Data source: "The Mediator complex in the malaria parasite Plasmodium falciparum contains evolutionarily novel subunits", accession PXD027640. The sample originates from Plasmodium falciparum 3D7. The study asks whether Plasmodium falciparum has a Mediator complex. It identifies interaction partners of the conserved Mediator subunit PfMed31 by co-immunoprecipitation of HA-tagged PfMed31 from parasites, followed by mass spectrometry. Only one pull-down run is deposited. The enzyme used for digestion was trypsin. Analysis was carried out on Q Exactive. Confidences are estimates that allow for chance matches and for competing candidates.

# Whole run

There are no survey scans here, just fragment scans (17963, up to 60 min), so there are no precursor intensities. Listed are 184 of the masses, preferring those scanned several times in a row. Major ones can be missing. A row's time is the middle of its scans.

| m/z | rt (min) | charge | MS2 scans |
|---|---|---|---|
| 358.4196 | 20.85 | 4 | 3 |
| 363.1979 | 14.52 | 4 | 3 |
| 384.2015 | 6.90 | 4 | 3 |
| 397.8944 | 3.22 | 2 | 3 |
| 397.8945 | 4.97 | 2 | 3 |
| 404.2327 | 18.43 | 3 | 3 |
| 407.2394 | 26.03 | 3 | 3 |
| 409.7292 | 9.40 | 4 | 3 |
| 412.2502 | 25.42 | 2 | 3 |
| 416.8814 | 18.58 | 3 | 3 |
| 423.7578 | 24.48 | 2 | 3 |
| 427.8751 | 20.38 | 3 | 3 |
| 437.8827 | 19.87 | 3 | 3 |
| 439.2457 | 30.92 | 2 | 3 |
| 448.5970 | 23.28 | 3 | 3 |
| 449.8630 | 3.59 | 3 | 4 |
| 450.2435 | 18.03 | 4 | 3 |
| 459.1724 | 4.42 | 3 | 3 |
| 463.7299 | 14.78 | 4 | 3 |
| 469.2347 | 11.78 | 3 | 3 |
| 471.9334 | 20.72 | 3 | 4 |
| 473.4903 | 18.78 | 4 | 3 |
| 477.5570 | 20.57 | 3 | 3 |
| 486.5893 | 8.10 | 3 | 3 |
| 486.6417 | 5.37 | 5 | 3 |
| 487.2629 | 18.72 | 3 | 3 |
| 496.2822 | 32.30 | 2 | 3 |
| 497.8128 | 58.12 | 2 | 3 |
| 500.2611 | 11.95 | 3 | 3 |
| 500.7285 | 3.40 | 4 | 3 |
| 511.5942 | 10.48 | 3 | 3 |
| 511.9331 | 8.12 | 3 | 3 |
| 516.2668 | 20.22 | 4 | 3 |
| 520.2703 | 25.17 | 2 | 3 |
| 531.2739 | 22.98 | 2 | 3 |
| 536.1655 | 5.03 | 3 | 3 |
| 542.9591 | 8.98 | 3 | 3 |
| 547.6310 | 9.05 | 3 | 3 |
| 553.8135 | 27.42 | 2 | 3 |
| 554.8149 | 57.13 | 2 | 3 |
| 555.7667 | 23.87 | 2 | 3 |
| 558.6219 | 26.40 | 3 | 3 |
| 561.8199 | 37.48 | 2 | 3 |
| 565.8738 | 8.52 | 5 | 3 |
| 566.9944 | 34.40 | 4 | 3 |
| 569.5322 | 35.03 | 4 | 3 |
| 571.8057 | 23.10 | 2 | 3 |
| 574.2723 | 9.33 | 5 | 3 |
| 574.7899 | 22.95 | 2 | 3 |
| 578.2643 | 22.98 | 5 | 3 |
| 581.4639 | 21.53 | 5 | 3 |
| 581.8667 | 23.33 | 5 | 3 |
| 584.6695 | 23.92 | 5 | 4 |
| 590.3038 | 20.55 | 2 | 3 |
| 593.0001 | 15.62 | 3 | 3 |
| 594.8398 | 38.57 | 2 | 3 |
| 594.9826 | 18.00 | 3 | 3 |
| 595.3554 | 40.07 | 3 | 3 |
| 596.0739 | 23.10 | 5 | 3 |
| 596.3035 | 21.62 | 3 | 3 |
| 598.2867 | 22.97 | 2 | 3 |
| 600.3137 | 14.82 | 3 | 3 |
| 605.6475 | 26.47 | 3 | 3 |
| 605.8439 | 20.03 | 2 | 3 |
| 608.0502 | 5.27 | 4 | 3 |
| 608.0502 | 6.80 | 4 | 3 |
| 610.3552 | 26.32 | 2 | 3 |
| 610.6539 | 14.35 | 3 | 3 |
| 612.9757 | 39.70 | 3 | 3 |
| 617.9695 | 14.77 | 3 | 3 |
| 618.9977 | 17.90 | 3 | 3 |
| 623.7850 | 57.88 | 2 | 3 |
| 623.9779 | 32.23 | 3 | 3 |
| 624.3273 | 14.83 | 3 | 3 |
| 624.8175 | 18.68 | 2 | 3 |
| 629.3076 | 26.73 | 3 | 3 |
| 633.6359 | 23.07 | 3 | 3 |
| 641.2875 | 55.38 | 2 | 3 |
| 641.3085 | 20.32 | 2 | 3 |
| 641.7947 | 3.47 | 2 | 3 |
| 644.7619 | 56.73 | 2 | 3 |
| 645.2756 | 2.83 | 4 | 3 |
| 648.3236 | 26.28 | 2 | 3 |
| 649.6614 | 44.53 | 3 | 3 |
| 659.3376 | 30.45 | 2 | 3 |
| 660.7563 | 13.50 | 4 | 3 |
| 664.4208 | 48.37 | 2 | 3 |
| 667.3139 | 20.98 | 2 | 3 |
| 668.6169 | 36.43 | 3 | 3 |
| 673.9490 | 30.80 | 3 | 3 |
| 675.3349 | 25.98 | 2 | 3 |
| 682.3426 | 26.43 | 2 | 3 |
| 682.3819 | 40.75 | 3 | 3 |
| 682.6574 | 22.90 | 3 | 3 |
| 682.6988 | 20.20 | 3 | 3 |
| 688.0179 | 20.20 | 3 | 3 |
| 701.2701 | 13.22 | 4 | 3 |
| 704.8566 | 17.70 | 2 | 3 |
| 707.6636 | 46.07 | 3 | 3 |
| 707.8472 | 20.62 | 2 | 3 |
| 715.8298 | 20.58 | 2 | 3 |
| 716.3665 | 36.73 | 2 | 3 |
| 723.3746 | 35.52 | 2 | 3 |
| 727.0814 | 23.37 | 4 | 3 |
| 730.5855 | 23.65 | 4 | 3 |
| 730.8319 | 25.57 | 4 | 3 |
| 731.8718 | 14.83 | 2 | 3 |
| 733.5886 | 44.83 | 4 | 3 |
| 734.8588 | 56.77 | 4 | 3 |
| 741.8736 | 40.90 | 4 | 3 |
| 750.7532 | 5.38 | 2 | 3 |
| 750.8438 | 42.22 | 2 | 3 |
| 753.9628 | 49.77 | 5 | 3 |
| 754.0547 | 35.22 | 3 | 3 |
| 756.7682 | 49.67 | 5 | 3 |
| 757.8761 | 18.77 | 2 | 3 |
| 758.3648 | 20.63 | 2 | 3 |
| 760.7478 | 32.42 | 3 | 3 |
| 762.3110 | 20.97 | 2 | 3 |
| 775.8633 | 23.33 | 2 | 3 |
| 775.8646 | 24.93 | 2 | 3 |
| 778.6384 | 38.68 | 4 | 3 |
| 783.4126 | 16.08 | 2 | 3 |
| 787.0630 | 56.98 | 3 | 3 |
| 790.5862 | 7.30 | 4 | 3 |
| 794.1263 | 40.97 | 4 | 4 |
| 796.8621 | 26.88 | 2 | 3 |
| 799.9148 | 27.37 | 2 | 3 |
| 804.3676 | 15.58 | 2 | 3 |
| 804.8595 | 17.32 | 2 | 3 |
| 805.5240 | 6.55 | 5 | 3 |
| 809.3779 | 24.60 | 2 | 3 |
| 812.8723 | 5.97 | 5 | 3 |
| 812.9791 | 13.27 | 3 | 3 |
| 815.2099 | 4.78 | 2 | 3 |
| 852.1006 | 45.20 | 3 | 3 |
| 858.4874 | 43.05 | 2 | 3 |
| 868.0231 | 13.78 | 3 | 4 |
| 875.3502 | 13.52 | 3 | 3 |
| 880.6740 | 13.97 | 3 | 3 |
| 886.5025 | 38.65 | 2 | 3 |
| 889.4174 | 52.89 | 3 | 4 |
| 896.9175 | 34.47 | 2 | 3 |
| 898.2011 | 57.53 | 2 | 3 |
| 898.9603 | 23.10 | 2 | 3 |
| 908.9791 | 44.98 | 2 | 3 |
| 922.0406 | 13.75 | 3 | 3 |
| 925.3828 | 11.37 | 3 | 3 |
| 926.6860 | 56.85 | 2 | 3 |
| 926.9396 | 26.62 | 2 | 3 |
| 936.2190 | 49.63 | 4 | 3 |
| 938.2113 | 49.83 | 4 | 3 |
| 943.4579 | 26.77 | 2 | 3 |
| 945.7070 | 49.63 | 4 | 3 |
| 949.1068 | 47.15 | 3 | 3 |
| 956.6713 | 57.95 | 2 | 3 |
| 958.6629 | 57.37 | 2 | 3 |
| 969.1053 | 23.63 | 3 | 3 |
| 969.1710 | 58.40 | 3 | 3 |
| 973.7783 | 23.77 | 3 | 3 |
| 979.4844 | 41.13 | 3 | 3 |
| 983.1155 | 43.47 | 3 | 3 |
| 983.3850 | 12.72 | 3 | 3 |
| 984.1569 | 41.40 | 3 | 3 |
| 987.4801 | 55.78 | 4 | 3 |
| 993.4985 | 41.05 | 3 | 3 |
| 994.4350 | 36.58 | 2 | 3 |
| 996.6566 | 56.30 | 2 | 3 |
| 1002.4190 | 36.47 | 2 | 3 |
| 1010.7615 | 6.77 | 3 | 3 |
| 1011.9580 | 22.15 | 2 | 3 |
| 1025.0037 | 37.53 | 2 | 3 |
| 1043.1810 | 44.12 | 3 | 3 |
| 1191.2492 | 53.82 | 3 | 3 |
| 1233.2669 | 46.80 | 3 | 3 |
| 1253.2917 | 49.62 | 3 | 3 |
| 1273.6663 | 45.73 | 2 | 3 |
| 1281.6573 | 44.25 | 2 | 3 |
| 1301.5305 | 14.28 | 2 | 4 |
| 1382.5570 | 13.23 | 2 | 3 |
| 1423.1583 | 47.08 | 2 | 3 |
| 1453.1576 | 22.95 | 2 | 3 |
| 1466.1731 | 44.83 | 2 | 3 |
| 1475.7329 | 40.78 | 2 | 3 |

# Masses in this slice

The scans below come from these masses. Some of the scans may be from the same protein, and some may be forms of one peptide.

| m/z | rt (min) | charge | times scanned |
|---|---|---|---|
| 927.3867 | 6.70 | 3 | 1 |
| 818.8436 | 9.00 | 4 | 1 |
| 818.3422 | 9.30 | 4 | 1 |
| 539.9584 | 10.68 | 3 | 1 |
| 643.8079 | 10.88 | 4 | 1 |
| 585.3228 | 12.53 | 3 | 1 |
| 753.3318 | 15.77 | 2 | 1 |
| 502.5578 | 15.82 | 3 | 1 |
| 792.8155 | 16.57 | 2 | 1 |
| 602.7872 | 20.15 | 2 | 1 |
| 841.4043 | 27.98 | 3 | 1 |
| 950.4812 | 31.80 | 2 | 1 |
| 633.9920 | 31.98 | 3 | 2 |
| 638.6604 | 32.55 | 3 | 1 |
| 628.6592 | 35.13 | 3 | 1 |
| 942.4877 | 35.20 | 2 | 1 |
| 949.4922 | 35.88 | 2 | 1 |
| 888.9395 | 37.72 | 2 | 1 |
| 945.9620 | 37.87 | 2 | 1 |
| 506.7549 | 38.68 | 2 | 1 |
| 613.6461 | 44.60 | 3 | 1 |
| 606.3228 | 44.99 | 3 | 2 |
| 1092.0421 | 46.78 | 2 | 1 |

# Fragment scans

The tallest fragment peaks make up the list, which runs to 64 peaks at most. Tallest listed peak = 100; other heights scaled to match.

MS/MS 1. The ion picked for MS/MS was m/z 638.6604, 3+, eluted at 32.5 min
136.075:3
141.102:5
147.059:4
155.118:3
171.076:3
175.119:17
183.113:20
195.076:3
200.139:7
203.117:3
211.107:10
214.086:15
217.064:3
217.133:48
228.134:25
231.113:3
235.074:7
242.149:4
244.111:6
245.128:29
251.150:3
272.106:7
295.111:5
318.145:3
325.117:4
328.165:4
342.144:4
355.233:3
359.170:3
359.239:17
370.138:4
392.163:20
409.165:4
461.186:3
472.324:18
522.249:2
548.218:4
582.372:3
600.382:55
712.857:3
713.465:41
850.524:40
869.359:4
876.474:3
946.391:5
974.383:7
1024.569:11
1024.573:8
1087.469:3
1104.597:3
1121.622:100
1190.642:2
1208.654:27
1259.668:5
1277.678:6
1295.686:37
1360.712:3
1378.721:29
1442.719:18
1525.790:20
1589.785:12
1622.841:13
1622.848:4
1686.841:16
Interpreted peaks:
175.119 → y(1)
359.239 → y(3)
472.324 → y(4)
600.382 → y(5)
713.465 → y(6)
850.524 → y(7)
1024.573 → y(8)
1121.622 → y(9)
1208.654 → y(10)
1295.686 → y(11)
1442.719 → y(12)
1589.785 → y(13)
1686.841 → y(14)
228.134 → b(2)
1104.597 → y(9)-NH3
1190.642 → y(10)-H2O
1277.678 → y(11)-H2O
1378.721 → y(12)-CH4SO
712.857 → y(12)-H2O++
1525.790 → y(13)-CH4SO
1622.841 → y(14)-CH4SO
211.107 → b(2)-NH3
200.139 → a(2)
217.064 → int. M(+15.99)S-H2O
217.133 → int. PF-CO
235.074 → int. M(+15.99)S
242.149 → int. IQ
244.111 → int. PC(+71.04)-CO
245.128 → int. PF
251.150 → int. HI
272.106 → int. PC(+71.04)
295.111 → int. FM(+15.99)
355.233 → int. IQI
359.170 → int. NPF
392.163 → int. PFM(+15.99)
409.165 → int. PC(+71.04)H
522.249 → int. PC(+71.04)HI
Best candidate: INPFM(+15.99)SSPC(+71.04)HIQIIAR - fairly high, 90%
From: Large ribosomal subunit protein uL22 (PF3D7_1351400, Q8IDI5)

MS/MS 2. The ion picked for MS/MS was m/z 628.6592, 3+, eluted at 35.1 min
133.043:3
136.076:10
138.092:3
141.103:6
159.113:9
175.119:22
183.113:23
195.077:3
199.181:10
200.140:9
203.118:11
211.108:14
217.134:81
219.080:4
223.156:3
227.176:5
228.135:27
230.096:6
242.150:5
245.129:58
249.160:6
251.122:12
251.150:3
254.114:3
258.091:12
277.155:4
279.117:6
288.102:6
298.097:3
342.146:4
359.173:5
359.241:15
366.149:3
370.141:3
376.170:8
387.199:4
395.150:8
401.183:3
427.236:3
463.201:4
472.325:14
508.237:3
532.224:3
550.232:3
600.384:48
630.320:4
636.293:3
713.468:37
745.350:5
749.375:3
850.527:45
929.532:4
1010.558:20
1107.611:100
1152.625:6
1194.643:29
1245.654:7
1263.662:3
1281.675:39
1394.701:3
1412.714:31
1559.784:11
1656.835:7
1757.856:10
Relative to scan 1, this peptide measures about 30.00 Da lighter. Shared peaks include scan 1's b(2), y(1), y(3), y(4), y(5), y(6) and y(7). Shifted by that mass: scan 1's y(12) to 1412.714, y(13) to 1559.784, y(14) to 1656.835.
Interpreted peaks:
175.119 → y(1)
359.241 → y(3)
472.325 → y(4)
600.384 → y(5)
713.468 → y(6)
850.527 → y(7)
1010.558 → y(8)
1107.611 → y(9)
1194.643 → y(10)
1281.675 → y(11)
1412.714 → y(12)
1559.784 → y(13)
1656.835 → y(14)
228.135 → b(2)
1263.662 → y(11)-H2O
1394.701 → y(12)-H2O
211.108 → b(2)-NH3
200.140 → a(2)
199.181 → int. II-CO
217.134 → int. PF-CO
219.080 → int. MS
223.156 → int. HI-CO
227.176 → int. II
230.096 → int. PC(+57.02)-CO
242.150 → int. IQ
245.129 → int. PF
251.122 → int. FM-CO
251.150 → int. HI
258.091 → int. PC(+57.02)
279.117 → int. FM
298.097 → int. C(+57.02)H
359.173 → int. NPF
366.149 → int. FMS
376.170 → int. PFM
395.150 → int. PC(+57.02)H
463.201 → int. PFMS
508.237 → int. PC(+57.02)HI
550.232 → int. PFMSS
636.293 → int. PC(+57.02)HIQ
749.375 → int. PC(+57.02)HIQI
133.043 → immonium C(cam)
Best candidate: INPFMSSPC(+57.02)HIQIIAR - high, 99%
From: Large ribosomal subunit protein uL22 (PF3D7_1351400, Q8IDI5)

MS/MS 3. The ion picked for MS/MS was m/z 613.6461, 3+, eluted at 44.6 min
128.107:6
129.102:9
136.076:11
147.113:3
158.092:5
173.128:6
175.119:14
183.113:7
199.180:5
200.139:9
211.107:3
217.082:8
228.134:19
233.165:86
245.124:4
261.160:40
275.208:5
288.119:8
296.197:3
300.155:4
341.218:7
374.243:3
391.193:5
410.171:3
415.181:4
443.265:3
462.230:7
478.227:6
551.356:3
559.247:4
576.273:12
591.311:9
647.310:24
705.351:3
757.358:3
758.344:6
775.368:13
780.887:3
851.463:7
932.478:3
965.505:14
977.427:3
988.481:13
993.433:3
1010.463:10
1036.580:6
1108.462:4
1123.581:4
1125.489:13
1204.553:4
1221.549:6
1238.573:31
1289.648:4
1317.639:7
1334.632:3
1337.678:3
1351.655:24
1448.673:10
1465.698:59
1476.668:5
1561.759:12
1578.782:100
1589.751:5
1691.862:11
Interpreted peaks:
175.119 → y(1)
391.193 → y(3)
462.230 → y(4)
576.273 → y(5)
647.310 → y(6)
775.368 → y(7)
988.481 → y(9)
1125.489 → y(10)
1238.573 → y(11)
1351.655 → y(12)
1465.698 → y(13)
1578.782 → y(14)
1691.862 → y(15)
261.160 → b(2)
374.243 → b(3)
851.463 → b(7)
965.505 → b(8)
158.092 → y(1)-NH3
245.124 → y(2)-NH3
559.247 → y(5)-NH3
757.358 → y(7)-H2O
758.344 → y(7)-NH3
1108.462 → y(10)-NH3
1221.549 → y(11)-NH3
1334.632 → y(12)-NH3
1448.673 → y(13)-NH3
1561.759 → y(14)-NH3
780.887 → y(14)-H2O++
233.165 → a(2)
200.139 → int. LN-CO
217.082 → int. ES
228.134 → int. LN
288.119 → int. AES
341.218 → int. LLN
478.227 → int. NILD(+21.98)
Best candidate: FLLNILDNVQANAESR, carrying a sodium ion in place of a proton (+21.982 Da) at an undetermined site - fairly high, 90%
From: Large ribosomal subunit protein uL22 (PF3D7_1351400, Q8IDI5)

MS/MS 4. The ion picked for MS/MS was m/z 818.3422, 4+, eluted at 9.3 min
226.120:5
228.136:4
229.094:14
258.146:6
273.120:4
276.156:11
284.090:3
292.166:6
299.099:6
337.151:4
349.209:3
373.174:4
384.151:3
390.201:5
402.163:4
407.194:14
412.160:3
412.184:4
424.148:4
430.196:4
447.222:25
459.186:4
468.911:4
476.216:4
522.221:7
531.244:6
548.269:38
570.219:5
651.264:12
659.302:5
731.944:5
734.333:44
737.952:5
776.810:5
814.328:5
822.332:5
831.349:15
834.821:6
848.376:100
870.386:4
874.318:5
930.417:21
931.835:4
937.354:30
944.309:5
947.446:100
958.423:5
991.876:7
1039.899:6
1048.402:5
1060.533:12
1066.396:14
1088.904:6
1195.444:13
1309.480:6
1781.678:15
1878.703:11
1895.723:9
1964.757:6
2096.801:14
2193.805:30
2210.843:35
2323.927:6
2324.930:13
Interpreted peaks:
276.156 → y(2)
390.201 → y(3)
447.222 → y(4)
548.269 → y(5)
734.333 → y(7)
848.376 → y(8)
947.446 → y(9)
1060.533 → y(10)
292.166 → b(2)
407.194 → b(3)
522.221 → b(4)
651.264 → b(5)
822.332 → b(7)
937.354 → b(8)
1066.396 → b(9)
1195.444 → b(10)
1309.480 → b(11)
776.810 → b(13)++
1781.678 → b(15)
1895.723 → b(16)
991.876 → b(17)++
2096.801 → b(18)
2210.843 → b(19)
2323.927 → b(20)
258.146 → y(2)-H2O
373.174 → y(3)-NH3
430.196 → y(4)-NH3
531.244 → y(5)-NH3
659.302 → y(6)-H2O
831.349 → y(8)-NH3
930.417 → y(9)-NH3
1878.703 → b(16)-NH3
1964.757 → b(17)-H2O
1039.899 → b(18)-H2O++
2193.805 → b(19)-NH3
228.136 → int. NI
229.094 → int. NN
273.120 → int. TGN
402.163 → int. NGET
2324.930 → b(20) isotope
Best candidate: KYDDENGDEENKDDNNSNNIVNGETGNEK - high, 99%
From: RNA-binding protein, putative (PF3D7_1110400, Q8IIQ7)

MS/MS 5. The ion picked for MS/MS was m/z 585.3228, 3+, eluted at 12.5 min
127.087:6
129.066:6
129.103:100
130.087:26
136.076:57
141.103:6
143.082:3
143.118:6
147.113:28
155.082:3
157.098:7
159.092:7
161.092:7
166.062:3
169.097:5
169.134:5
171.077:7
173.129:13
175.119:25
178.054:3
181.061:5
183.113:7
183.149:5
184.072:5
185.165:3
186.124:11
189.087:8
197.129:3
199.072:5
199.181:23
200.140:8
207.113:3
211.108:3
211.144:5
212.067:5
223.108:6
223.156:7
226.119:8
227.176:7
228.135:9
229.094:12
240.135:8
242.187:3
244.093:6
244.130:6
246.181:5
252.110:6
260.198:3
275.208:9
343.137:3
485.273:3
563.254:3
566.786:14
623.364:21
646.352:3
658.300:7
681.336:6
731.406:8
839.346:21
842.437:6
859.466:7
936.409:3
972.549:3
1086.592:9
Interpreted peaks:
147.113 → y(1)
275.208 → y(2)
731.406 → y(6)
859.466 → y(7)
972.549 → y(8)
1086.592 → y(9)
227.176 → b(2)
129.103 → y(1)-H2O
130.087 → y(1)-NH3
842.437 → y(7)-NH3
199.181 → a(2)
Best candidate: IINNNVNIQNNDIKK - high, 99%
From: Selenoprotein (PF3D7_0815000, C0Z3M4)

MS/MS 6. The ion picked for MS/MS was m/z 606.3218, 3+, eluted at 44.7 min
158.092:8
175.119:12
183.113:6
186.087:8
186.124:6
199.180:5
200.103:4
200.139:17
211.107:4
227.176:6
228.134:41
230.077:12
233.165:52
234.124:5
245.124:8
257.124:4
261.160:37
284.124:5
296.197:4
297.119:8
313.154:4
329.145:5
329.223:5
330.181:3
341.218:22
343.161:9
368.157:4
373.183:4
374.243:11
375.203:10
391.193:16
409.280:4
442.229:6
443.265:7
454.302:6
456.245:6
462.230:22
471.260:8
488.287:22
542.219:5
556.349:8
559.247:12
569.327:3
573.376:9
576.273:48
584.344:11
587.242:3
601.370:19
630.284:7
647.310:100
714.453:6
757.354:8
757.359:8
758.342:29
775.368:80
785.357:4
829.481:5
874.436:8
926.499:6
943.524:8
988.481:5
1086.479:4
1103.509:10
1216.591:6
Compared with scan 3, this peptide measures about 21.97 Da lighter. Shared peaks include scan 3's b(3), y(1), y(3), y(4), y(5), y(6), y(7) and y(9). Moved by the same mass: scan 3's b(7) to 829.481, b(8) to 943.524, y(10) to 1103.509, y(11) to 1216.591.
Interpreted peaks:
175.119 → y(1)
391.193 → y(3)
462.230 → y(4)
576.273 → y(5)
647.310 → y(6)
775.368 → y(7)
874.436 → y(8)
988.481 → y(9)
1103.509 → y(10)
1216.591 → y(11)
261.160 → b(2)
374.243 → b(3)
488.287 → b(4)
601.370 → b(5)
714.453 → b(6)
829.481 → b(7)
943.524 → b(8)
158.092 → y(1)-NH3
245.124 → y(2)-NH3
373.183 → y(3)-H2O
559.247 → y(5)-NH3
630.284 → y(6)-NH3
757.359 → y(7)-H2O
758.342 → y(7)-NH3
1086.479 → y(10)-NH3
471.260 → b(4)-NH3
584.344 → b(5)-NH3
926.499 → b(8)-NH3
233.165 → a(2)
573.376 → a(5)
186.087 → int. AN
199.180 → int. LL-CO
200.103 → int. QA
200.139 → int. LN-CO
227.176 → int. LL
228.134 → int. LN
230.077 → int. DN
257.124 → int. ANA
329.145 → int. DNV
341.218 → int. LLN
343.161 → int. LDN
442.229 → int. LDNV
454.302 → int. LLNI
456.245 → int. NILD
Best candidate: FLLNILDNVQANAESR - high, 99%
From: Large ribosomal subunit protein uL22 (PF3D7_1351400, Q8IDI5)

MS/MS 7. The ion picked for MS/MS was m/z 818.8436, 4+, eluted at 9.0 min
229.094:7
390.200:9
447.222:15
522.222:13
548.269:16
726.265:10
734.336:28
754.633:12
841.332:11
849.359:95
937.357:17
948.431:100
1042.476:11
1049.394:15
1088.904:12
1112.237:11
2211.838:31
Interpreted peaks:
390.200 → y(3)
447.222 → y(4)
548.269 → y(5)
734.336 → y(7)
849.359 → y(8)
948.431 → y(9)
522.222 → b(4)
937.357 → b(8)
229.094 → int. NN
Best candidate: KYDDENGDEENKDDNNSNNIVN(+0.98)GETGNEK via the M+1 peak - fairly high, 90%
From: RNA-binding protein, putative (PF3D7_1110400, Q8IIQ7)

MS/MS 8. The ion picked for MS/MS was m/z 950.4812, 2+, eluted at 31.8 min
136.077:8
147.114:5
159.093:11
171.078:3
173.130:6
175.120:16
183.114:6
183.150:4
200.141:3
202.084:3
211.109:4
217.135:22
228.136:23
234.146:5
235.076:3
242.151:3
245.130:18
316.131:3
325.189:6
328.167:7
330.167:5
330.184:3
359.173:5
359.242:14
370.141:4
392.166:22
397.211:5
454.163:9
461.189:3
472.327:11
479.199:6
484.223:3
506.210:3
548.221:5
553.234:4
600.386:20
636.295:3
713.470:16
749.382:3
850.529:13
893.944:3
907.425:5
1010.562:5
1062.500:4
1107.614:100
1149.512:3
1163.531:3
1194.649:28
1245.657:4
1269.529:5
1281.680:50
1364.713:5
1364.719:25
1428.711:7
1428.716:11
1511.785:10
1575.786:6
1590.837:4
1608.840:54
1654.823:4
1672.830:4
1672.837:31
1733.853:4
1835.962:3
Relative to scan 1, the neutral mass is about 14.01 Da lighter. The peaks in common include scan 1's b(2), y(1), y(3), y(4), y(5), y(6) and y(7). Shifted by that mass: that scan's y(8) to 1010.562, y(9) to 1107.614, y(10) to 1194.649, y(11) to 1281.680, y(12) to 1428.711.
Interpreted peaks:
175.120 → y(1)
359.242 → y(3)
472.327 → y(4)
600.386 → y(5)
713.470 → y(6)
850.529 → y(7)
1010.562 → y(8)
1107.614 → y(9)
1194.649 → y(10)
1281.680 → y(11)
1428.711 → y(12)
1575.786 → y(13)
1672.830 → y(14)
893.944 → y(15)++
228.136 → b(2)
325.189 → b(3)
1654.823 → b(14)
1364.719 → y(12)-CH4SO
1511.785 → y(13)-CH4SO
1608.840 → y(14)-CH4SO
211.109 → b(2)-NH3
200.141 → a(2)
217.135 → int. PF-CO
235.076 → int. M(+15.99)S
242.151 → int. IQ
245.130 → int. PF
359.173 → int. NPF
392.166 → int. PFM(+15.99)
479.199 → int. PFM(+15.99)S
506.210 → int. NPFM(+15.99)
636.295 → int. PC(+57.02)HIQ
749.382 → int. PC(+57.02)HIQI
Best candidate: INPFM(+15.99)SSPC(+57.02)HIQIIAR - high, 99%
From: Large ribosomal subunit protein uL22 (PF3D7_1351400, Q8IDI5)

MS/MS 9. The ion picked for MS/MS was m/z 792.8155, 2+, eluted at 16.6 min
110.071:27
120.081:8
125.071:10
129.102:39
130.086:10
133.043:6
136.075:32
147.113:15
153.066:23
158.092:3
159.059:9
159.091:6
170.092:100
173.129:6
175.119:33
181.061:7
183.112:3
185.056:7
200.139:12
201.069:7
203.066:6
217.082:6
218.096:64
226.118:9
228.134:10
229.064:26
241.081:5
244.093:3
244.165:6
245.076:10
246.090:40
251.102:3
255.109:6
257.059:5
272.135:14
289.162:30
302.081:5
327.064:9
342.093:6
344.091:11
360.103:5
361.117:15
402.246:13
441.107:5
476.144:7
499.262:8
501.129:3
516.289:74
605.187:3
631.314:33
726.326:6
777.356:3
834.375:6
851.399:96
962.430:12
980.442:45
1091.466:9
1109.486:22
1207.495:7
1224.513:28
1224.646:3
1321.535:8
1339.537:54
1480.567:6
Interpreted peaks:
175.119 → y(1)
289.162 → y(2)
402.246 → y(3)
516.289 → y(4)
631.314 → y(5)
851.399 → y(7)
980.442 → y(8)
1109.486 → y(9)
1224.513 → y(10)
1339.537 → y(11)
246.090 → b(2)
361.117 → b(3)
476.144 → b(4)
605.187 → b(5)
158.092 → y(1)-NH3
272.135 → y(2)-NH3
499.262 → y(4)-NH3
777.356 → y(6)-NH3
834.375 → y(7)-NH3
962.430 → y(8)-H2O
1091.466 → y(9)-H2O
1207.495 → y(10)-NH3
1321.535 → y(11)-H2O
229.064 → b(2)-NH3
344.091 → b(3)-NH3
218.096 → a(2)
200.139 → int. NI-CO
217.082 → int. DE-CO
228.134 → int. NI
245.076 → int. DE
342.093 → int. DDE-H2O
360.103 → int. DDE
136.075 → immonium Y
Best candidate: NMDDEEGYDNINR - high, 99%
From: RNA-binding protein, putative (PF3D7_1110400, Q8IIQ7)

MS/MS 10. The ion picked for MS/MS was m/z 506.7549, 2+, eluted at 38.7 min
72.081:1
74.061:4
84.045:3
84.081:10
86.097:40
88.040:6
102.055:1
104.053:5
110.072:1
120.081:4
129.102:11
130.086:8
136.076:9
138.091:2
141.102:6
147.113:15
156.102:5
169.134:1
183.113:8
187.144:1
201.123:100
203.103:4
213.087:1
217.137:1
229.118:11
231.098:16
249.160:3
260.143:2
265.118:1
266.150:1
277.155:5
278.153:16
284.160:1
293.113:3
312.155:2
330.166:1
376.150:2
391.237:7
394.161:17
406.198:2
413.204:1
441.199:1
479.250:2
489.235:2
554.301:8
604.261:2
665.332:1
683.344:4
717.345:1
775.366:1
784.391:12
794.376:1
Interpreted peaks:
147.113 → y(1)
278.153 → y(2)
391.237 → y(3)
554.301 → y(4)
683.344 → y(5)
784.391 → y(6)
229.118 → b(2)
330.166 → b(3)
129.102 → y(1)-H2O
130.086 → y(1)-NH3
260.143 → y(2)-H2O
665.332 → y(5)-H2O
312.155 → b(3)-H2O
441.199 → b(4)-H2O
604.261 → b(5)-H2O
717.345 → b(6)-H2O
88.040 → a(1)
201.123 → a(2)
203.103 → int. TE-CO
213.087 → int. TE-H2O
231.098 → int. TE
249.160 → int. YL-CO
265.118 → int. EY-CO
277.155 → int. YL
293.113 → int. EY
376.150 → int. TEY-H2O
394.161 → int. TEY
406.198 → int. EYL
74.061 → immonium T
84.045 → immonium E-H2O
84.081 → immonium K-NH3
86.097 → immonium L/I
102.055 → immonium E
104.053 → immonium M
136.076 → immonium Y
Best candidate: DLTEYLMK - high, 99%
From: Actin-1 (ACT1, Q8I4X0)

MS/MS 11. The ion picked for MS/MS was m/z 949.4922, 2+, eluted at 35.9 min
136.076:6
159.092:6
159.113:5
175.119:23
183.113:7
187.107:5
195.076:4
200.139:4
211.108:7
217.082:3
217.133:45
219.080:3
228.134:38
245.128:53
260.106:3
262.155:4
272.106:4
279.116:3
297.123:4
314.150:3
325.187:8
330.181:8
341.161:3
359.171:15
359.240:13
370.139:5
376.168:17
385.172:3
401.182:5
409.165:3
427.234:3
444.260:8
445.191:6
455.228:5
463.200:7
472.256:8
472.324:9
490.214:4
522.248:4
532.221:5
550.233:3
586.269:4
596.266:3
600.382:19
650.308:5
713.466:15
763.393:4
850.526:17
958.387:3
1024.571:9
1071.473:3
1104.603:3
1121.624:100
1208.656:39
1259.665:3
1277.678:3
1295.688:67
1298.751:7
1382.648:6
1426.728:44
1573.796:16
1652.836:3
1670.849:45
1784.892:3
Compared with scan 2, the neutral mass is about 14.01 Da heavier. Shared peaks include scan 2's b(2), y(1), y(3), y(4), y(5), y(6) and y(7). Moved by the same mass: that scan's y(8) to 1024.571, y(9) to 1121.624, y(10) to 1208.656, y(11) to 1295.688, y(12) to 1426.728.
Interpreted peaks:
175.119 → y(1)
359.240 → y(3)
472.324 → y(4)
600.382 → y(5)
713.466 → y(6)
850.526 → y(7)
1024.571 → y(8)
1121.624 → y(9)
1208.656 → y(10)
1295.688 → y(11)
1426.728 → y(12)
1573.796 → y(13)
1670.849 → y(14)
1784.892 → y(15)
228.134 → b(2)
325.187 → b(3)
472.256 → b(4)
1652.836 → b(14)
1104.603 → y(9)-NH3
1277.678 → y(11)-H2O
211.108 → b(2)-NH3
455.228 → b(4)-NH3
586.269 → b(5)-NH3
200.139 → a(2)
444.260 → a(4)
217.133 → int. PF-CO
219.080 → int. MS
245.128 → int. PF
272.106 → int. PC(+71.04)
279.116 → int. FM
359.171 → int. NPF
376.168 → int. PFM
409.165 → int. PC(+71.04)H
463.200 → int. PFMS
490.214 → int. NPFM
522.248 → int. PC(+71.04)HI
550.233 → int. PFMSS
650.308 → int. PC(+71.04)HIQ
763.393 → int. PC(+71.04)HIQI
Best candidate: INPFMSSPC(+71.04)HIQIIAR - fairly high, 90%
From: Large ribosomal subunit protein uL22 (PF3D7_1351400, Q8IDI5)

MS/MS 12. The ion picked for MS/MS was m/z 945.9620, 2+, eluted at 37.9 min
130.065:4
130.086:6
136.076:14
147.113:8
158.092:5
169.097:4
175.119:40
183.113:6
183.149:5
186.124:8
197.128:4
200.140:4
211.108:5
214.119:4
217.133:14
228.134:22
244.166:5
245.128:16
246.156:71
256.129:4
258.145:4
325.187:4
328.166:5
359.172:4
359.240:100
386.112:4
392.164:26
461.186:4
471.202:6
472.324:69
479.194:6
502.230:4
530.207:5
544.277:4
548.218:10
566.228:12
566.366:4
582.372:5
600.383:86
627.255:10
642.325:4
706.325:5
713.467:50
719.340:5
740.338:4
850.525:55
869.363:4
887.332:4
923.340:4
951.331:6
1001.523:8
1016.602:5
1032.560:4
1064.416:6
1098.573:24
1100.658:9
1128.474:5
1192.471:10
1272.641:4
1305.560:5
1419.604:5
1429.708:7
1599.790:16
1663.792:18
Relative to scan 8, the neutral mass is about 9.04 Da lighter. Shared peaks include scan 8's b(2), b(3), y(1), y(3), y(4), y(5), y(6) and y(7). Moved by the same mass: scan 8's y(8) to 1001.523, y(9) to 1098.573, y(11) to 1272.641, y(14) to 1663.792.
Interpreted peaks:
175.119 → y(1)
246.156 → y(2)
359.240 → y(3)
472.324 → y(4)
600.383 → y(5)
713.467 → y(6)
850.525 → y(7)
1001.523 → y(8)
1098.573 → y(9)
1272.641 → y(11)
1663.792 → y(14)
228.134 → b(2)
325.187 → b(3)
706.325 → b(6)
1419.604 → b(12)
158.092 → y(1)-NH3
1599.790 → y(14)-CH4SO
211.108 → b(2)-NH3
642.325 → b(6)-CH4SO
200.140 → a(2)
217.133 → int. PF-CO
245.128 → int. PF
359.172 → int. NPF
386.112 → int. PC(+47.98)H
392.164 → int. PFM(+15.99)
479.194 → int. PFM(+15.99)S
566.228 → int. PFM(+15.99)SS
627.255 → int. PC(+47.98)HIQ
740.338 → int. PC(+47.98)HIQI
Best candidate: INPFM(+15.99)SSPC(+47.98)HIQIIAR - fairly high, 90%
From: Large ribosomal subunit protein uL22 (PF3D7_1351400, Q8IDI5)

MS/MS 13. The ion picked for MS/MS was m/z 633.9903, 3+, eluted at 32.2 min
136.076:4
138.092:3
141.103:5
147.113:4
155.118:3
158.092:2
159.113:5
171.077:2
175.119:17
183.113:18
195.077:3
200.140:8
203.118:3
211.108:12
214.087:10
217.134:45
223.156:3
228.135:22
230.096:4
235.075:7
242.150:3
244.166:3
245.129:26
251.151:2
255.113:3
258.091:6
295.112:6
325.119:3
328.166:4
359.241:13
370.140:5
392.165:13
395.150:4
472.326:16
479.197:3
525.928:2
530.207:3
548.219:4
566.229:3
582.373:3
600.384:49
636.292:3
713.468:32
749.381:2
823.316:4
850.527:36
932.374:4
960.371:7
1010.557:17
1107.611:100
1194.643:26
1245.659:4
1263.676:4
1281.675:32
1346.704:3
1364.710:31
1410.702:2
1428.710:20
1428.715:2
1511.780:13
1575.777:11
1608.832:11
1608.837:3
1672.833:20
The same neutral mass as scan 8, at another charge and at about the same time. The peaks in common include that scan's y(7), y(8), y(9), y(10), y(11), y(12), y(13) and y(14).
Interpreted peaks:
175.119 → y(1)
359.241 → y(3)
472.326 → y(4)
600.384 → y(5)
713.468 → y(6)
850.527 → y(7)
1010.557 → y(8)
1107.611 → y(9)
1194.643 → y(10)
1281.675 → y(11)
1428.710 → y(12)
1575.777 → y(13)
525.928 → y(13)+++
1672.833 → y(14)
228.135 → b(2)
158.092 → y(1)-NH3
1263.676 → y(11)-H2O
1364.710 → y(12)-CH4SO
1410.702 → y(12)-H2O
1511.780 → y(13)-CH4SO
1608.832 → y(14)-CH4SO
211.108 → b(2)-NH3
200.140 → a(2)
217.134 → int. PF-CO
223.156 → int. HI-CO
230.096 → int. PC(+57.02)-CO
235.075 → int. M(+15.99)S
242.150 → int. IQ
245.129 → int. PF
251.151 → int. HI
258.091 → int. PC(+57.02)
295.112 → int. FM(+15.99)
392.165 → int. PFM(+15.99)
395.150 → int. PC(+57.02)H
479.197 → int. PFM(+15.99)S
566.229 → int. PFM(+15.99)SS
636.292 → int. PC(+57.02)HIQ
749.381 → int. PC(+57.02)HIQI
Best candidate: INPFM(+15.99)SSPC(+57.02)HIQIIAR - high, 99%
From: Large ribosomal subunit protein uL22 (PF3D7_1351400, Q8IDI5)

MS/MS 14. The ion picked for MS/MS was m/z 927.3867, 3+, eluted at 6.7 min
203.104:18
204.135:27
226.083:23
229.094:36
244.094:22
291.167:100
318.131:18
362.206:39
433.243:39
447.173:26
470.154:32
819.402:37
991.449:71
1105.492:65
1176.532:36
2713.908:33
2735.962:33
Interpreted peaks:
204.135 → y(2)
291.167 → y(3)
362.206 → y(4)
433.243 → y(5)
819.402 → y(9)
991.449 → y(11)
1105.492 → y(12)
1176.532 → y(13)
203.104 → b(2)
318.131 → b(3)
447.173 → b(4)
226.083 → int. EN-H2O
229.094 → int. NN
244.094 → int. EN
Best candidate: TTDETENNNVENNEANGDSNANAASGK - fairly high, 90%
From: RNA-binding protein, putative (PF3D7_1110400, Q8IIQ7)

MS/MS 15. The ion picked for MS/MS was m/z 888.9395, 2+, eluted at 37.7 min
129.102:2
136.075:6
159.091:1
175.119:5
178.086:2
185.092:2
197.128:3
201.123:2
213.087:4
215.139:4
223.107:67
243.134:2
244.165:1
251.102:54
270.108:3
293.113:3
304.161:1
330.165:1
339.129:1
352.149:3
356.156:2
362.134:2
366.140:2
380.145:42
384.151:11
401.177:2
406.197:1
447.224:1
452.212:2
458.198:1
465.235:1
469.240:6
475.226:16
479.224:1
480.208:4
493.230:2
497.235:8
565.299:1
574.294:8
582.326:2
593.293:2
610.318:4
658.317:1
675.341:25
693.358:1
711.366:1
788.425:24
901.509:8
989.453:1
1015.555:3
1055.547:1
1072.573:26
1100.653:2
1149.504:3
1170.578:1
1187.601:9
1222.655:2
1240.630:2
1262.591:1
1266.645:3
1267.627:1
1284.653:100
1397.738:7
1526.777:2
Interpreted peaks:
175.119 → y(1)
304.161 → y(2)
475.226 → y(4)
574.294 → y(5)
675.341 → y(6)
788.425 → y(7)
901.509 → y(8)
1015.555 → y(9)
1072.573 → y(10)
1187.601 → y(11)
1284.653 → y(12)
1397.738 → y(13)
1526.777 → y(14)
251.102 → b(2)
380.145 → b(3)
493.230 → b(4)
989.453 → b(9)
401.177 → y(3)-NH3
458.198 → y(4)-NH3
658.317 → y(6)-NH3
1055.547 → y(10)-NH3
1170.578 → y(11)-NH3
1266.645 → y(12)-H2O
1267.627 → y(12)-NH3
362.134 → b(3)-H2O
223.107 → a(2)
352.149 → a(3)
465.235 → a(4)
185.092 → int. PD-CO
197.128 → int. IT-H2O
201.123 → int. TV
213.087 → int. PD
215.139 → int. IT
243.134 → int. EL
270.108 → int. PDG
293.113 → int. YE
384.151 → int. PDGN
406.197 → int. YEL
497.235 → int. PDGNI
610.318 → int. PDGNII
136.075 → immonium Y
Best candidate: SYELPDGNIITVGNER - high, 99%
From: Actin-1 (ACT1, Q8I4X0)

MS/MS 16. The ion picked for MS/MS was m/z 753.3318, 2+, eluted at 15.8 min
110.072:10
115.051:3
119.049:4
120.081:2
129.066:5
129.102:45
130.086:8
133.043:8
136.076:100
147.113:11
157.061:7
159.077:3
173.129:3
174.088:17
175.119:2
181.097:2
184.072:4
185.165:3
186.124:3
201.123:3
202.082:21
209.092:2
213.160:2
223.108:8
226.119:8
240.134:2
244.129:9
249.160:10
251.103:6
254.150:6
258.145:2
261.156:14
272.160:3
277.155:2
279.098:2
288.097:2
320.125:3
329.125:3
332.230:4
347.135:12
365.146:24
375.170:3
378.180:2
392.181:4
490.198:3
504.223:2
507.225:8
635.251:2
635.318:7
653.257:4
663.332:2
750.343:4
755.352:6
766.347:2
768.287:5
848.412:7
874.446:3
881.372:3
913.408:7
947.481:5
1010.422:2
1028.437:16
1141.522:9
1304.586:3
Interpreted peaks:
147.113 → y(1)
261.156 → y(2)
507.225 → y(4)
635.318 → y(5)
750.343 → y(6)
913.408 → y(7)
1028.437 → y(8)
1141.522 → y(9)
1304.586 → y(10)
202.082 → b(2)
365.146 → b(3)
129.102 → y(1)-H2O
130.086 → y(1)-NH3
244.129 → y(2)-NH3
490.198 → y(4)-NH3
1010.422 → y(8)-H2O
184.072 → b(2)-H2O
347.135 → b(3)-H2O
174.088 → a(2)
223.108 → int. SY-CO
249.160 → int. YI-CO
251.103 → int. SY
277.155 → int. YI
279.098 → int. DY
375.170 → int. DKM
392.181 → int. YID
136.076 → immonium Y
Best candidate: NSYIDYDKMDNK - high, 99%
From: RNA-binding protein, putative (PF3D7_1110400, Q8IIQ7)

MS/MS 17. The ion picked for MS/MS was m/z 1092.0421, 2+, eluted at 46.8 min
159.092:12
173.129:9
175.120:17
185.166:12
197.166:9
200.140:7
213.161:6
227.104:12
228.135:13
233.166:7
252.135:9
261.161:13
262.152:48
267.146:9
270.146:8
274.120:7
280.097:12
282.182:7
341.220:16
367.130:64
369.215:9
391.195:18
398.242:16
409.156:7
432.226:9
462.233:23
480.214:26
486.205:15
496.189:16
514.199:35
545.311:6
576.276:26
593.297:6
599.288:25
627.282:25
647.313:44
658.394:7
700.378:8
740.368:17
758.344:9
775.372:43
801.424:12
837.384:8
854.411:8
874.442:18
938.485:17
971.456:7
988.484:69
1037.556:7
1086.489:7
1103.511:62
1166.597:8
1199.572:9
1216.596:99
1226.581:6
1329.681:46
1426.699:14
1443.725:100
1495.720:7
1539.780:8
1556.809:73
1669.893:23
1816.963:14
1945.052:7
Interpreted peaks: none made
Best candidate: no confident match

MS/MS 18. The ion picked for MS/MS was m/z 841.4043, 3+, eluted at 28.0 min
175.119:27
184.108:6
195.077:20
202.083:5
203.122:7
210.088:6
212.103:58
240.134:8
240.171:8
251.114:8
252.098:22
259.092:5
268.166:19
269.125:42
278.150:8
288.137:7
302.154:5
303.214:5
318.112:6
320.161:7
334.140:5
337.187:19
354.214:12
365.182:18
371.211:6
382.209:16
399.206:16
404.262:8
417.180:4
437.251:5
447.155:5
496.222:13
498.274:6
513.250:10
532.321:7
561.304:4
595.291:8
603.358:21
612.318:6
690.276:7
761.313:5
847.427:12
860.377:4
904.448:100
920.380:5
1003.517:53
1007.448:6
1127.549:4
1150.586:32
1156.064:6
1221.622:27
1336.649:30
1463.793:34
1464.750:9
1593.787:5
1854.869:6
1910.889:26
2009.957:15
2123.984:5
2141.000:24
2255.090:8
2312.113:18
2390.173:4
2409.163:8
Interpreted peaks:
175.119 → y(1)
303.214 → y(2)
404.262 → y(3)
532.321 → y(4)
603.358 → y(5)
847.427 → y(7)
904.448 → y(8)
1003.517 → y(9)
1150.586 → y(10)
1221.622 → y(11)
1336.649 → y(12)
1464.750 → y(13)
1593.787 → y(14)
1910.889 → y(17)
2009.957 → y(18)
2141.000 → y(19)
1127.549 → y(20)++
1156.064 → y(21)++
212.103 → b(2)
269.125 → b(3)
382.209 → b(4)
513.250 → b(5)
612.318 → b(6)
2123.984 → y(19)-NH3
195.077 → b(2)-NH3
251.114 → b(3)-H2O
252.098 → b(3)-NH3
365.182 → b(4)-NH3
496.222 → b(5)-NH3
595.291 → b(6)-NH3
184.108 → a(2)
354.214 → a(4)
259.092 → int. EE
268.166 → int. PGI
288.137 → int. MVG
302.154 → int. GIM
318.112 → int. GME
334.140 → int. DAF
399.206 → int. PGIM
417.180 → int. VGME
447.155 → int. GMEE
498.274 → int. PGIMV
Best candidate: NPGIMVGMEEKDAFVGDEAQTKR - high, 99%
From: Actin-1 (ACT1, Q8I4X0)

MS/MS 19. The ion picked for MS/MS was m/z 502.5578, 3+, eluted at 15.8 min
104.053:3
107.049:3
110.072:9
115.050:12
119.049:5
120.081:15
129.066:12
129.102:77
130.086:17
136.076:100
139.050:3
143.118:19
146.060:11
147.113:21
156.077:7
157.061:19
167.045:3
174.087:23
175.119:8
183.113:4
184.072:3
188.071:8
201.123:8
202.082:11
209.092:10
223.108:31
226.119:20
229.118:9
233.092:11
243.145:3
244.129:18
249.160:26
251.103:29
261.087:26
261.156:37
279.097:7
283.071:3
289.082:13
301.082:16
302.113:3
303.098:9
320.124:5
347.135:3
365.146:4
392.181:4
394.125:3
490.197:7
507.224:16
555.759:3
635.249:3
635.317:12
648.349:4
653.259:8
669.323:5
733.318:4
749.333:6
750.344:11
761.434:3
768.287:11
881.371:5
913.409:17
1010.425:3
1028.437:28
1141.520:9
The same neutral mass as scan 16, at another charge and at about the same time. Recurring here: that scan's y(1), y(2), y(4), y(5), y(6), y(7), y(8) and y(9).
Interpreted peaks:
147.113 → y(1)
261.156 → y(2)
507.224 → y(4)
635.317 → y(5)
750.344 → y(6)
913.409 → y(7)
1028.437 → y(8)
1141.520 → y(9)
202.082 → b(2)
365.146 → b(3)
129.102 → y(1)-H2O
130.086 → y(1)-NH3
243.145 → y(2)-H2O
244.129 → y(2)-NH3
490.197 → y(4)-NH3
733.318 → y(6)-NH3
1010.425 → y(8)-H2O
184.072 → b(2)-H2O
347.135 → b(3)-H2O
174.087 → a(2)
201.123 → int. ID-CO
223.108 → int. SY-CO
229.118 → int. ID
233.092 → int. SY-H2O
251.103 → int. SY
279.097 → int. DY
392.181 → int. YID
394.125 → int. DYD
104.053 → immonium M
136.076 → immonium Y
Best candidate: NSYIDYDKMDNK - high, 99%
From: RNA-binding protein, putative (PF3D7_1110400, Q8IIQ7)

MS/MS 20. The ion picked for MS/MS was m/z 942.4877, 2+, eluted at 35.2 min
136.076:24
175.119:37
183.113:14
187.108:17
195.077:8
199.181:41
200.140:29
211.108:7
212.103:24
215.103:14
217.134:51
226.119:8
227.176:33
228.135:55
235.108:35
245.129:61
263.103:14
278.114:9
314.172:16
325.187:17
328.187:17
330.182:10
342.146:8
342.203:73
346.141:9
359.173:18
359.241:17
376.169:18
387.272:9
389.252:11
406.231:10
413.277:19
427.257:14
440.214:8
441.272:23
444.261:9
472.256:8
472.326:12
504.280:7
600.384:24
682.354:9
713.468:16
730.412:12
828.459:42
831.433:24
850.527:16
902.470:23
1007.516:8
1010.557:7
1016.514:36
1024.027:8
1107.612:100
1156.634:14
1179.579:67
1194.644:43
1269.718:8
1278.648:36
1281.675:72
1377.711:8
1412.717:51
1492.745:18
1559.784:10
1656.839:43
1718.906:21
The same neutral mass as scan 2, at another charge and at about the same time. The peaks in common include that scan's y(7), y(8), y(9), y(10), y(11), y(12), y(13) and y(14).
Interpreted peaks:
175.119 → y(1)
359.241 → y(3)
472.326 → y(4)
600.384 → y(5)
713.468 → y(6)
850.527 → y(7)
1010.557 → y(8)
1107.612 → y(9)
1194.644 → y(10)
1281.675 → y(11)
1412.717 → y(12)
1559.784 → y(13)
1656.839 → y(14)
228.135 → b(2)
325.187 → b(3)
472.256 → b(4)
211.108 → b(2)-NH3
200.140 → a(2)
444.261 → a(4)
359.173 → int. NPF
376.169 → int. PFM
Best candidate: INPFMSSPC(+57.02)HIQIIAR - high, 99%
From: Large ribosomal subunit protein uL22 (PF3D7_1351400, Q8IDI5)

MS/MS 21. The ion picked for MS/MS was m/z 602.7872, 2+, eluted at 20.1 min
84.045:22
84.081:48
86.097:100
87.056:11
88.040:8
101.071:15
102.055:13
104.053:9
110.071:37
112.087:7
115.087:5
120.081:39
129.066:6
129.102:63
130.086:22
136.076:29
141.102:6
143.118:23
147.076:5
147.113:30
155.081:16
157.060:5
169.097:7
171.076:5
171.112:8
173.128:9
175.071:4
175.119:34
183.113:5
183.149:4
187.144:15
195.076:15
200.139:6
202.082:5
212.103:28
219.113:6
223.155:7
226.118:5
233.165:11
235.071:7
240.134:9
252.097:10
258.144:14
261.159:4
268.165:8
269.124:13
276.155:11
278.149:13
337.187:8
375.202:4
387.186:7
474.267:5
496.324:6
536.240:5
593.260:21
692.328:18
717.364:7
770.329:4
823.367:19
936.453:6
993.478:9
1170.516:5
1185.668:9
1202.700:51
Compared with scan 18, the neutral mass is about 1317.63 Da lighter. Shared peaks include that scan's b(2) and b(3). Shifted by that mass: that scan's y(14) to 276.155 (y(2) here), y(17) to 593.260 (y(5) here), y(18) to 692.328 (y(6) here), y(19) to 823.367 (y(7) here).
Interpreted peaks:
147.113 → y(1)
276.155 → y(2)
536.240 → y(4)
593.260 → y(5)
692.328 → y(6)
823.367 → y(7)
936.453 → y(8)
993.478 → y(9)
212.103 → b(2)
269.124 → b(3)
129.102 → y(1)-H2O
130.086 → y(1)-NH3
258.144 → y(2)-H2O
387.186 → y(3)-H2O
195.076 → b(2)-NH3
252.097 → b(3)-NH3
87.056 → a(1)
268.165 → int. PGI
84.045 → immonium E-H2O
84.081 → immonium K-NH3
86.097 → immonium L/I
102.055 → immonium E
104.053 → immonium M
Best candidate: NPGIMVGMEEK - high, 99%
From: Actin-1 (ACT1, Q8I4X0)

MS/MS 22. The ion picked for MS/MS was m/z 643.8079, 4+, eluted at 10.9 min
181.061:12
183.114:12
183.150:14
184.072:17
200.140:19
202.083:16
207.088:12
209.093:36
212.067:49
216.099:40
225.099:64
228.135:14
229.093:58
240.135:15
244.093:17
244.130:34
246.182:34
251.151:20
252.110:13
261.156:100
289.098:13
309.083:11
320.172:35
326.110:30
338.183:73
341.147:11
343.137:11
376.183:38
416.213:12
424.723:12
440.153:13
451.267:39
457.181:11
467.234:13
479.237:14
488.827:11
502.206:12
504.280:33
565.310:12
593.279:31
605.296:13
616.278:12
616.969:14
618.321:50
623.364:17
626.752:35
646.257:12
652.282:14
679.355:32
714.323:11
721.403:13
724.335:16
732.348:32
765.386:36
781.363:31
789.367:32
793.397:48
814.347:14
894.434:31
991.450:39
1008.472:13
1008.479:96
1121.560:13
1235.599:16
Interpreted peaks:
261.156 → y(2)
376.183 → y(3)
504.280 → y(4)
618.321 → y(5)
765.386 → y(6)
1008.472 → y(8)
1121.560 → y(9)
1235.599 → y(10)
732.348 → y(12)++
789.367 → y(13)++
338.183 → b(3)
451.267 → b(4)
565.310 → b(5)
679.355 → b(6)
793.397 → b(7)
894.434 → b(8)
244.130 → y(2)-NH3
991.450 → y(8)-NH3
183.114 → b(2)-H2O
320.172 → b(3)-H2O
200.140 → int. LN-CO
207.088 → int. SH-H2O
216.099 → int. NT
225.099 → int. SH
228.135 → int. LN
229.093 → int. NN
244.093 → int. NE
251.151 → int. HL
343.137 → int. NNN
457.181 → int. NNNN
479.237 → int. HLNN
Best candidate: LSHLNNNTTNNNNINEFNKDNK - high, 99%
From: RNA-binding protein, putative (PF3D7_1110400, Q8IIQ7)

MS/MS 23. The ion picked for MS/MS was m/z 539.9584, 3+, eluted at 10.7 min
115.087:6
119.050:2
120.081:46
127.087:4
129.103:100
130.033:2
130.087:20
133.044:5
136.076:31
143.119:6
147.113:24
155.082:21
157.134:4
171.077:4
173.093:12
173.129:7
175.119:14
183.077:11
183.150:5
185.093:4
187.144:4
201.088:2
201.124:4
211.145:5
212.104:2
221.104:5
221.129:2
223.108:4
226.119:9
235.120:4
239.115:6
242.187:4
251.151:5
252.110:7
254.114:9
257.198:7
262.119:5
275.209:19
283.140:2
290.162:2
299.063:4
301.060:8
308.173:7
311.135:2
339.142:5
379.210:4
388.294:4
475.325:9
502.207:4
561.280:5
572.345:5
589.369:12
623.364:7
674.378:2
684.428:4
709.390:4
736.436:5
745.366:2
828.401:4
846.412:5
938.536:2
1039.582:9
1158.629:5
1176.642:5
Interpreted peaks:
147.113 → y(1)
275.209 → y(2)
388.294 → y(3)
475.325 → y(4)
589.369 → y(5)
736.436 → y(6)
938.536 → y(8)
1039.582 → y(9)
1176.642 → y(10)
709.390 → y(13)++
201.088 → b(2)
129.103 → y(1)-H2O
130.087 → y(1)-NH3
257.198 → y(2)-H2O
572.345 → y(5)-NH3
1158.629 → y(10)-H2O
183.077 → b(2)-H2O
254.114 → b(3)-H2O
311.135 → b(4)-H2O
561.280 → b(6)-H2O
173.093 → a(2)
308.173 → int. GIH
379.210 → int. AGIH
120.081 → immonium F
Best candidate: EAAGIHTTTFNSIKK - high, 99%
From: Actin-1 (ACT1, Q8I4X0)

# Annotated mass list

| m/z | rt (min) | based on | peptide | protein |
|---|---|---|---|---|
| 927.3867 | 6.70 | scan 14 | TTDETENNNVENNEANGDSNANAASGK | RNA-binding protein, putative (Q8IIQ7) |
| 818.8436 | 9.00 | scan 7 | KYDDENGDEENKDDNNSNNIVN(+0.98)GETGNEK via the M+1 peak | RNA-binding protein, putative (Q8IIQ7) |
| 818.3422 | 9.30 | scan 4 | KYDDENGDEENKDDNNSNNIVNGETGNEK | RNA-binding protein, putative (Q8IIQ7) |
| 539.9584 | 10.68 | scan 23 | EAAGIHTTTFNSIKK | ACT1 |
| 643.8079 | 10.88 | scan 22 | LSHLNNNTTNNNNINEFNKDNK | RNA-binding protein, putative (Q8IIQ7) |
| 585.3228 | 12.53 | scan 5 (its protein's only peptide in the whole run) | IINNNVNIQNNDIKK | Selenoprotein (C0Z3M4) (rests on one peptide) |
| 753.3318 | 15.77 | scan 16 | NSYIDYDKMDNK | RNA-binding protein, putative (Q8IIQ7) |
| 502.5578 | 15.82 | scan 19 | NSYIDYDKMDNK | RNA-binding protein, putative (Q8IIQ7) |
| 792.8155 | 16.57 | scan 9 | NMDDEEGYDNINR | RNA-binding protein, putative (Q8IIQ7) |
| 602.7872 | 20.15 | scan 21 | NPGIMVGMEEK | ACT1 |
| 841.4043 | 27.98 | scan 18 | NPGIMVGMEEKDAFVGDEAQTKR | ACT1 |
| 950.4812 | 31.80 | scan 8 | INPFM(+15.99)SSPC(+57.02)HIQIIAR | Large ribosomal subunit protein uL22 (Q8IDI5) |
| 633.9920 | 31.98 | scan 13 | INPFM(+15.99)SSPC(+57.02)HIQIIAR | Large ribosomal subunit protein uL22 (Q8IDI5) |
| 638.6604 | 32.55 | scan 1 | INPFM(+15.99)SSPC(+71.04)HIQIIAR | Large ribosomal subunit protein uL22 (Q8IDI5) |
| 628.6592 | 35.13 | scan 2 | INPFMSSPC(+57.02)HIQIIAR | Large ribosomal subunit protein uL22 (Q8IDI5) |
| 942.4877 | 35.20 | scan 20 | INPFMSSPC(+57.02)HIQIIAR | Large ribosomal subunit protein uL22 (Q8IDI5) |
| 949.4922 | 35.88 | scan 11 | INPFMSSPC(+71.04)HIQIIAR | Large ribosomal subunit protein uL22 (Q8IDI5) |
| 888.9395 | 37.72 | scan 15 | SYELPDGNIITVGNER | ACT1 |
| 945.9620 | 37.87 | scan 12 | INPFM(+15.99)SSPC(+47.98)HIQIIAR | Large ribosomal subunit protein uL22 (Q8IDI5) |
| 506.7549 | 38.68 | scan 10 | DLTEYLMK | ACT1 |
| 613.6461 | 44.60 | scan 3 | FLLNILDNVQANAESR and a sodium ion in place of a proton (+21.982 Da), position not fixed by the fragments | Large ribosomal subunit protein uL22 (Q8IDI5) |
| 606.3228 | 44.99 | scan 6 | FLLNILDNVQANAESR | Large ribosomal subunit protein uL22 (Q8IDI5) |
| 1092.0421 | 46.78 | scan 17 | not assigned | - |

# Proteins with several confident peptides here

- Scans 1, 2, 3, 6, 8, 11, 12, 13 and 20: 2 peptides of Large ribosomal subunit protein uL22 (PF3D7_1351400, Q8IDI5). These scans cover residues 90-105 and 136-151 of its 203 residues.
- Scans 4, 7, 9, 14, 16, 19 and 22: 5 peptides of RNA-binding protein, putative (PF3D7_1110400, Q8IIQ7). These scans cover residues 520-541, 841-853, 922-950, 1021-1047 and 1368-1379 of its 1483 residues.
- Scans 10, 15, 18, 21 and 23: 5 peptides of Actin-1 (ACT1, Q8I4X0). These scans cover residues 41-63, 185-192, 240-255 and 271-285 of its 376 residues.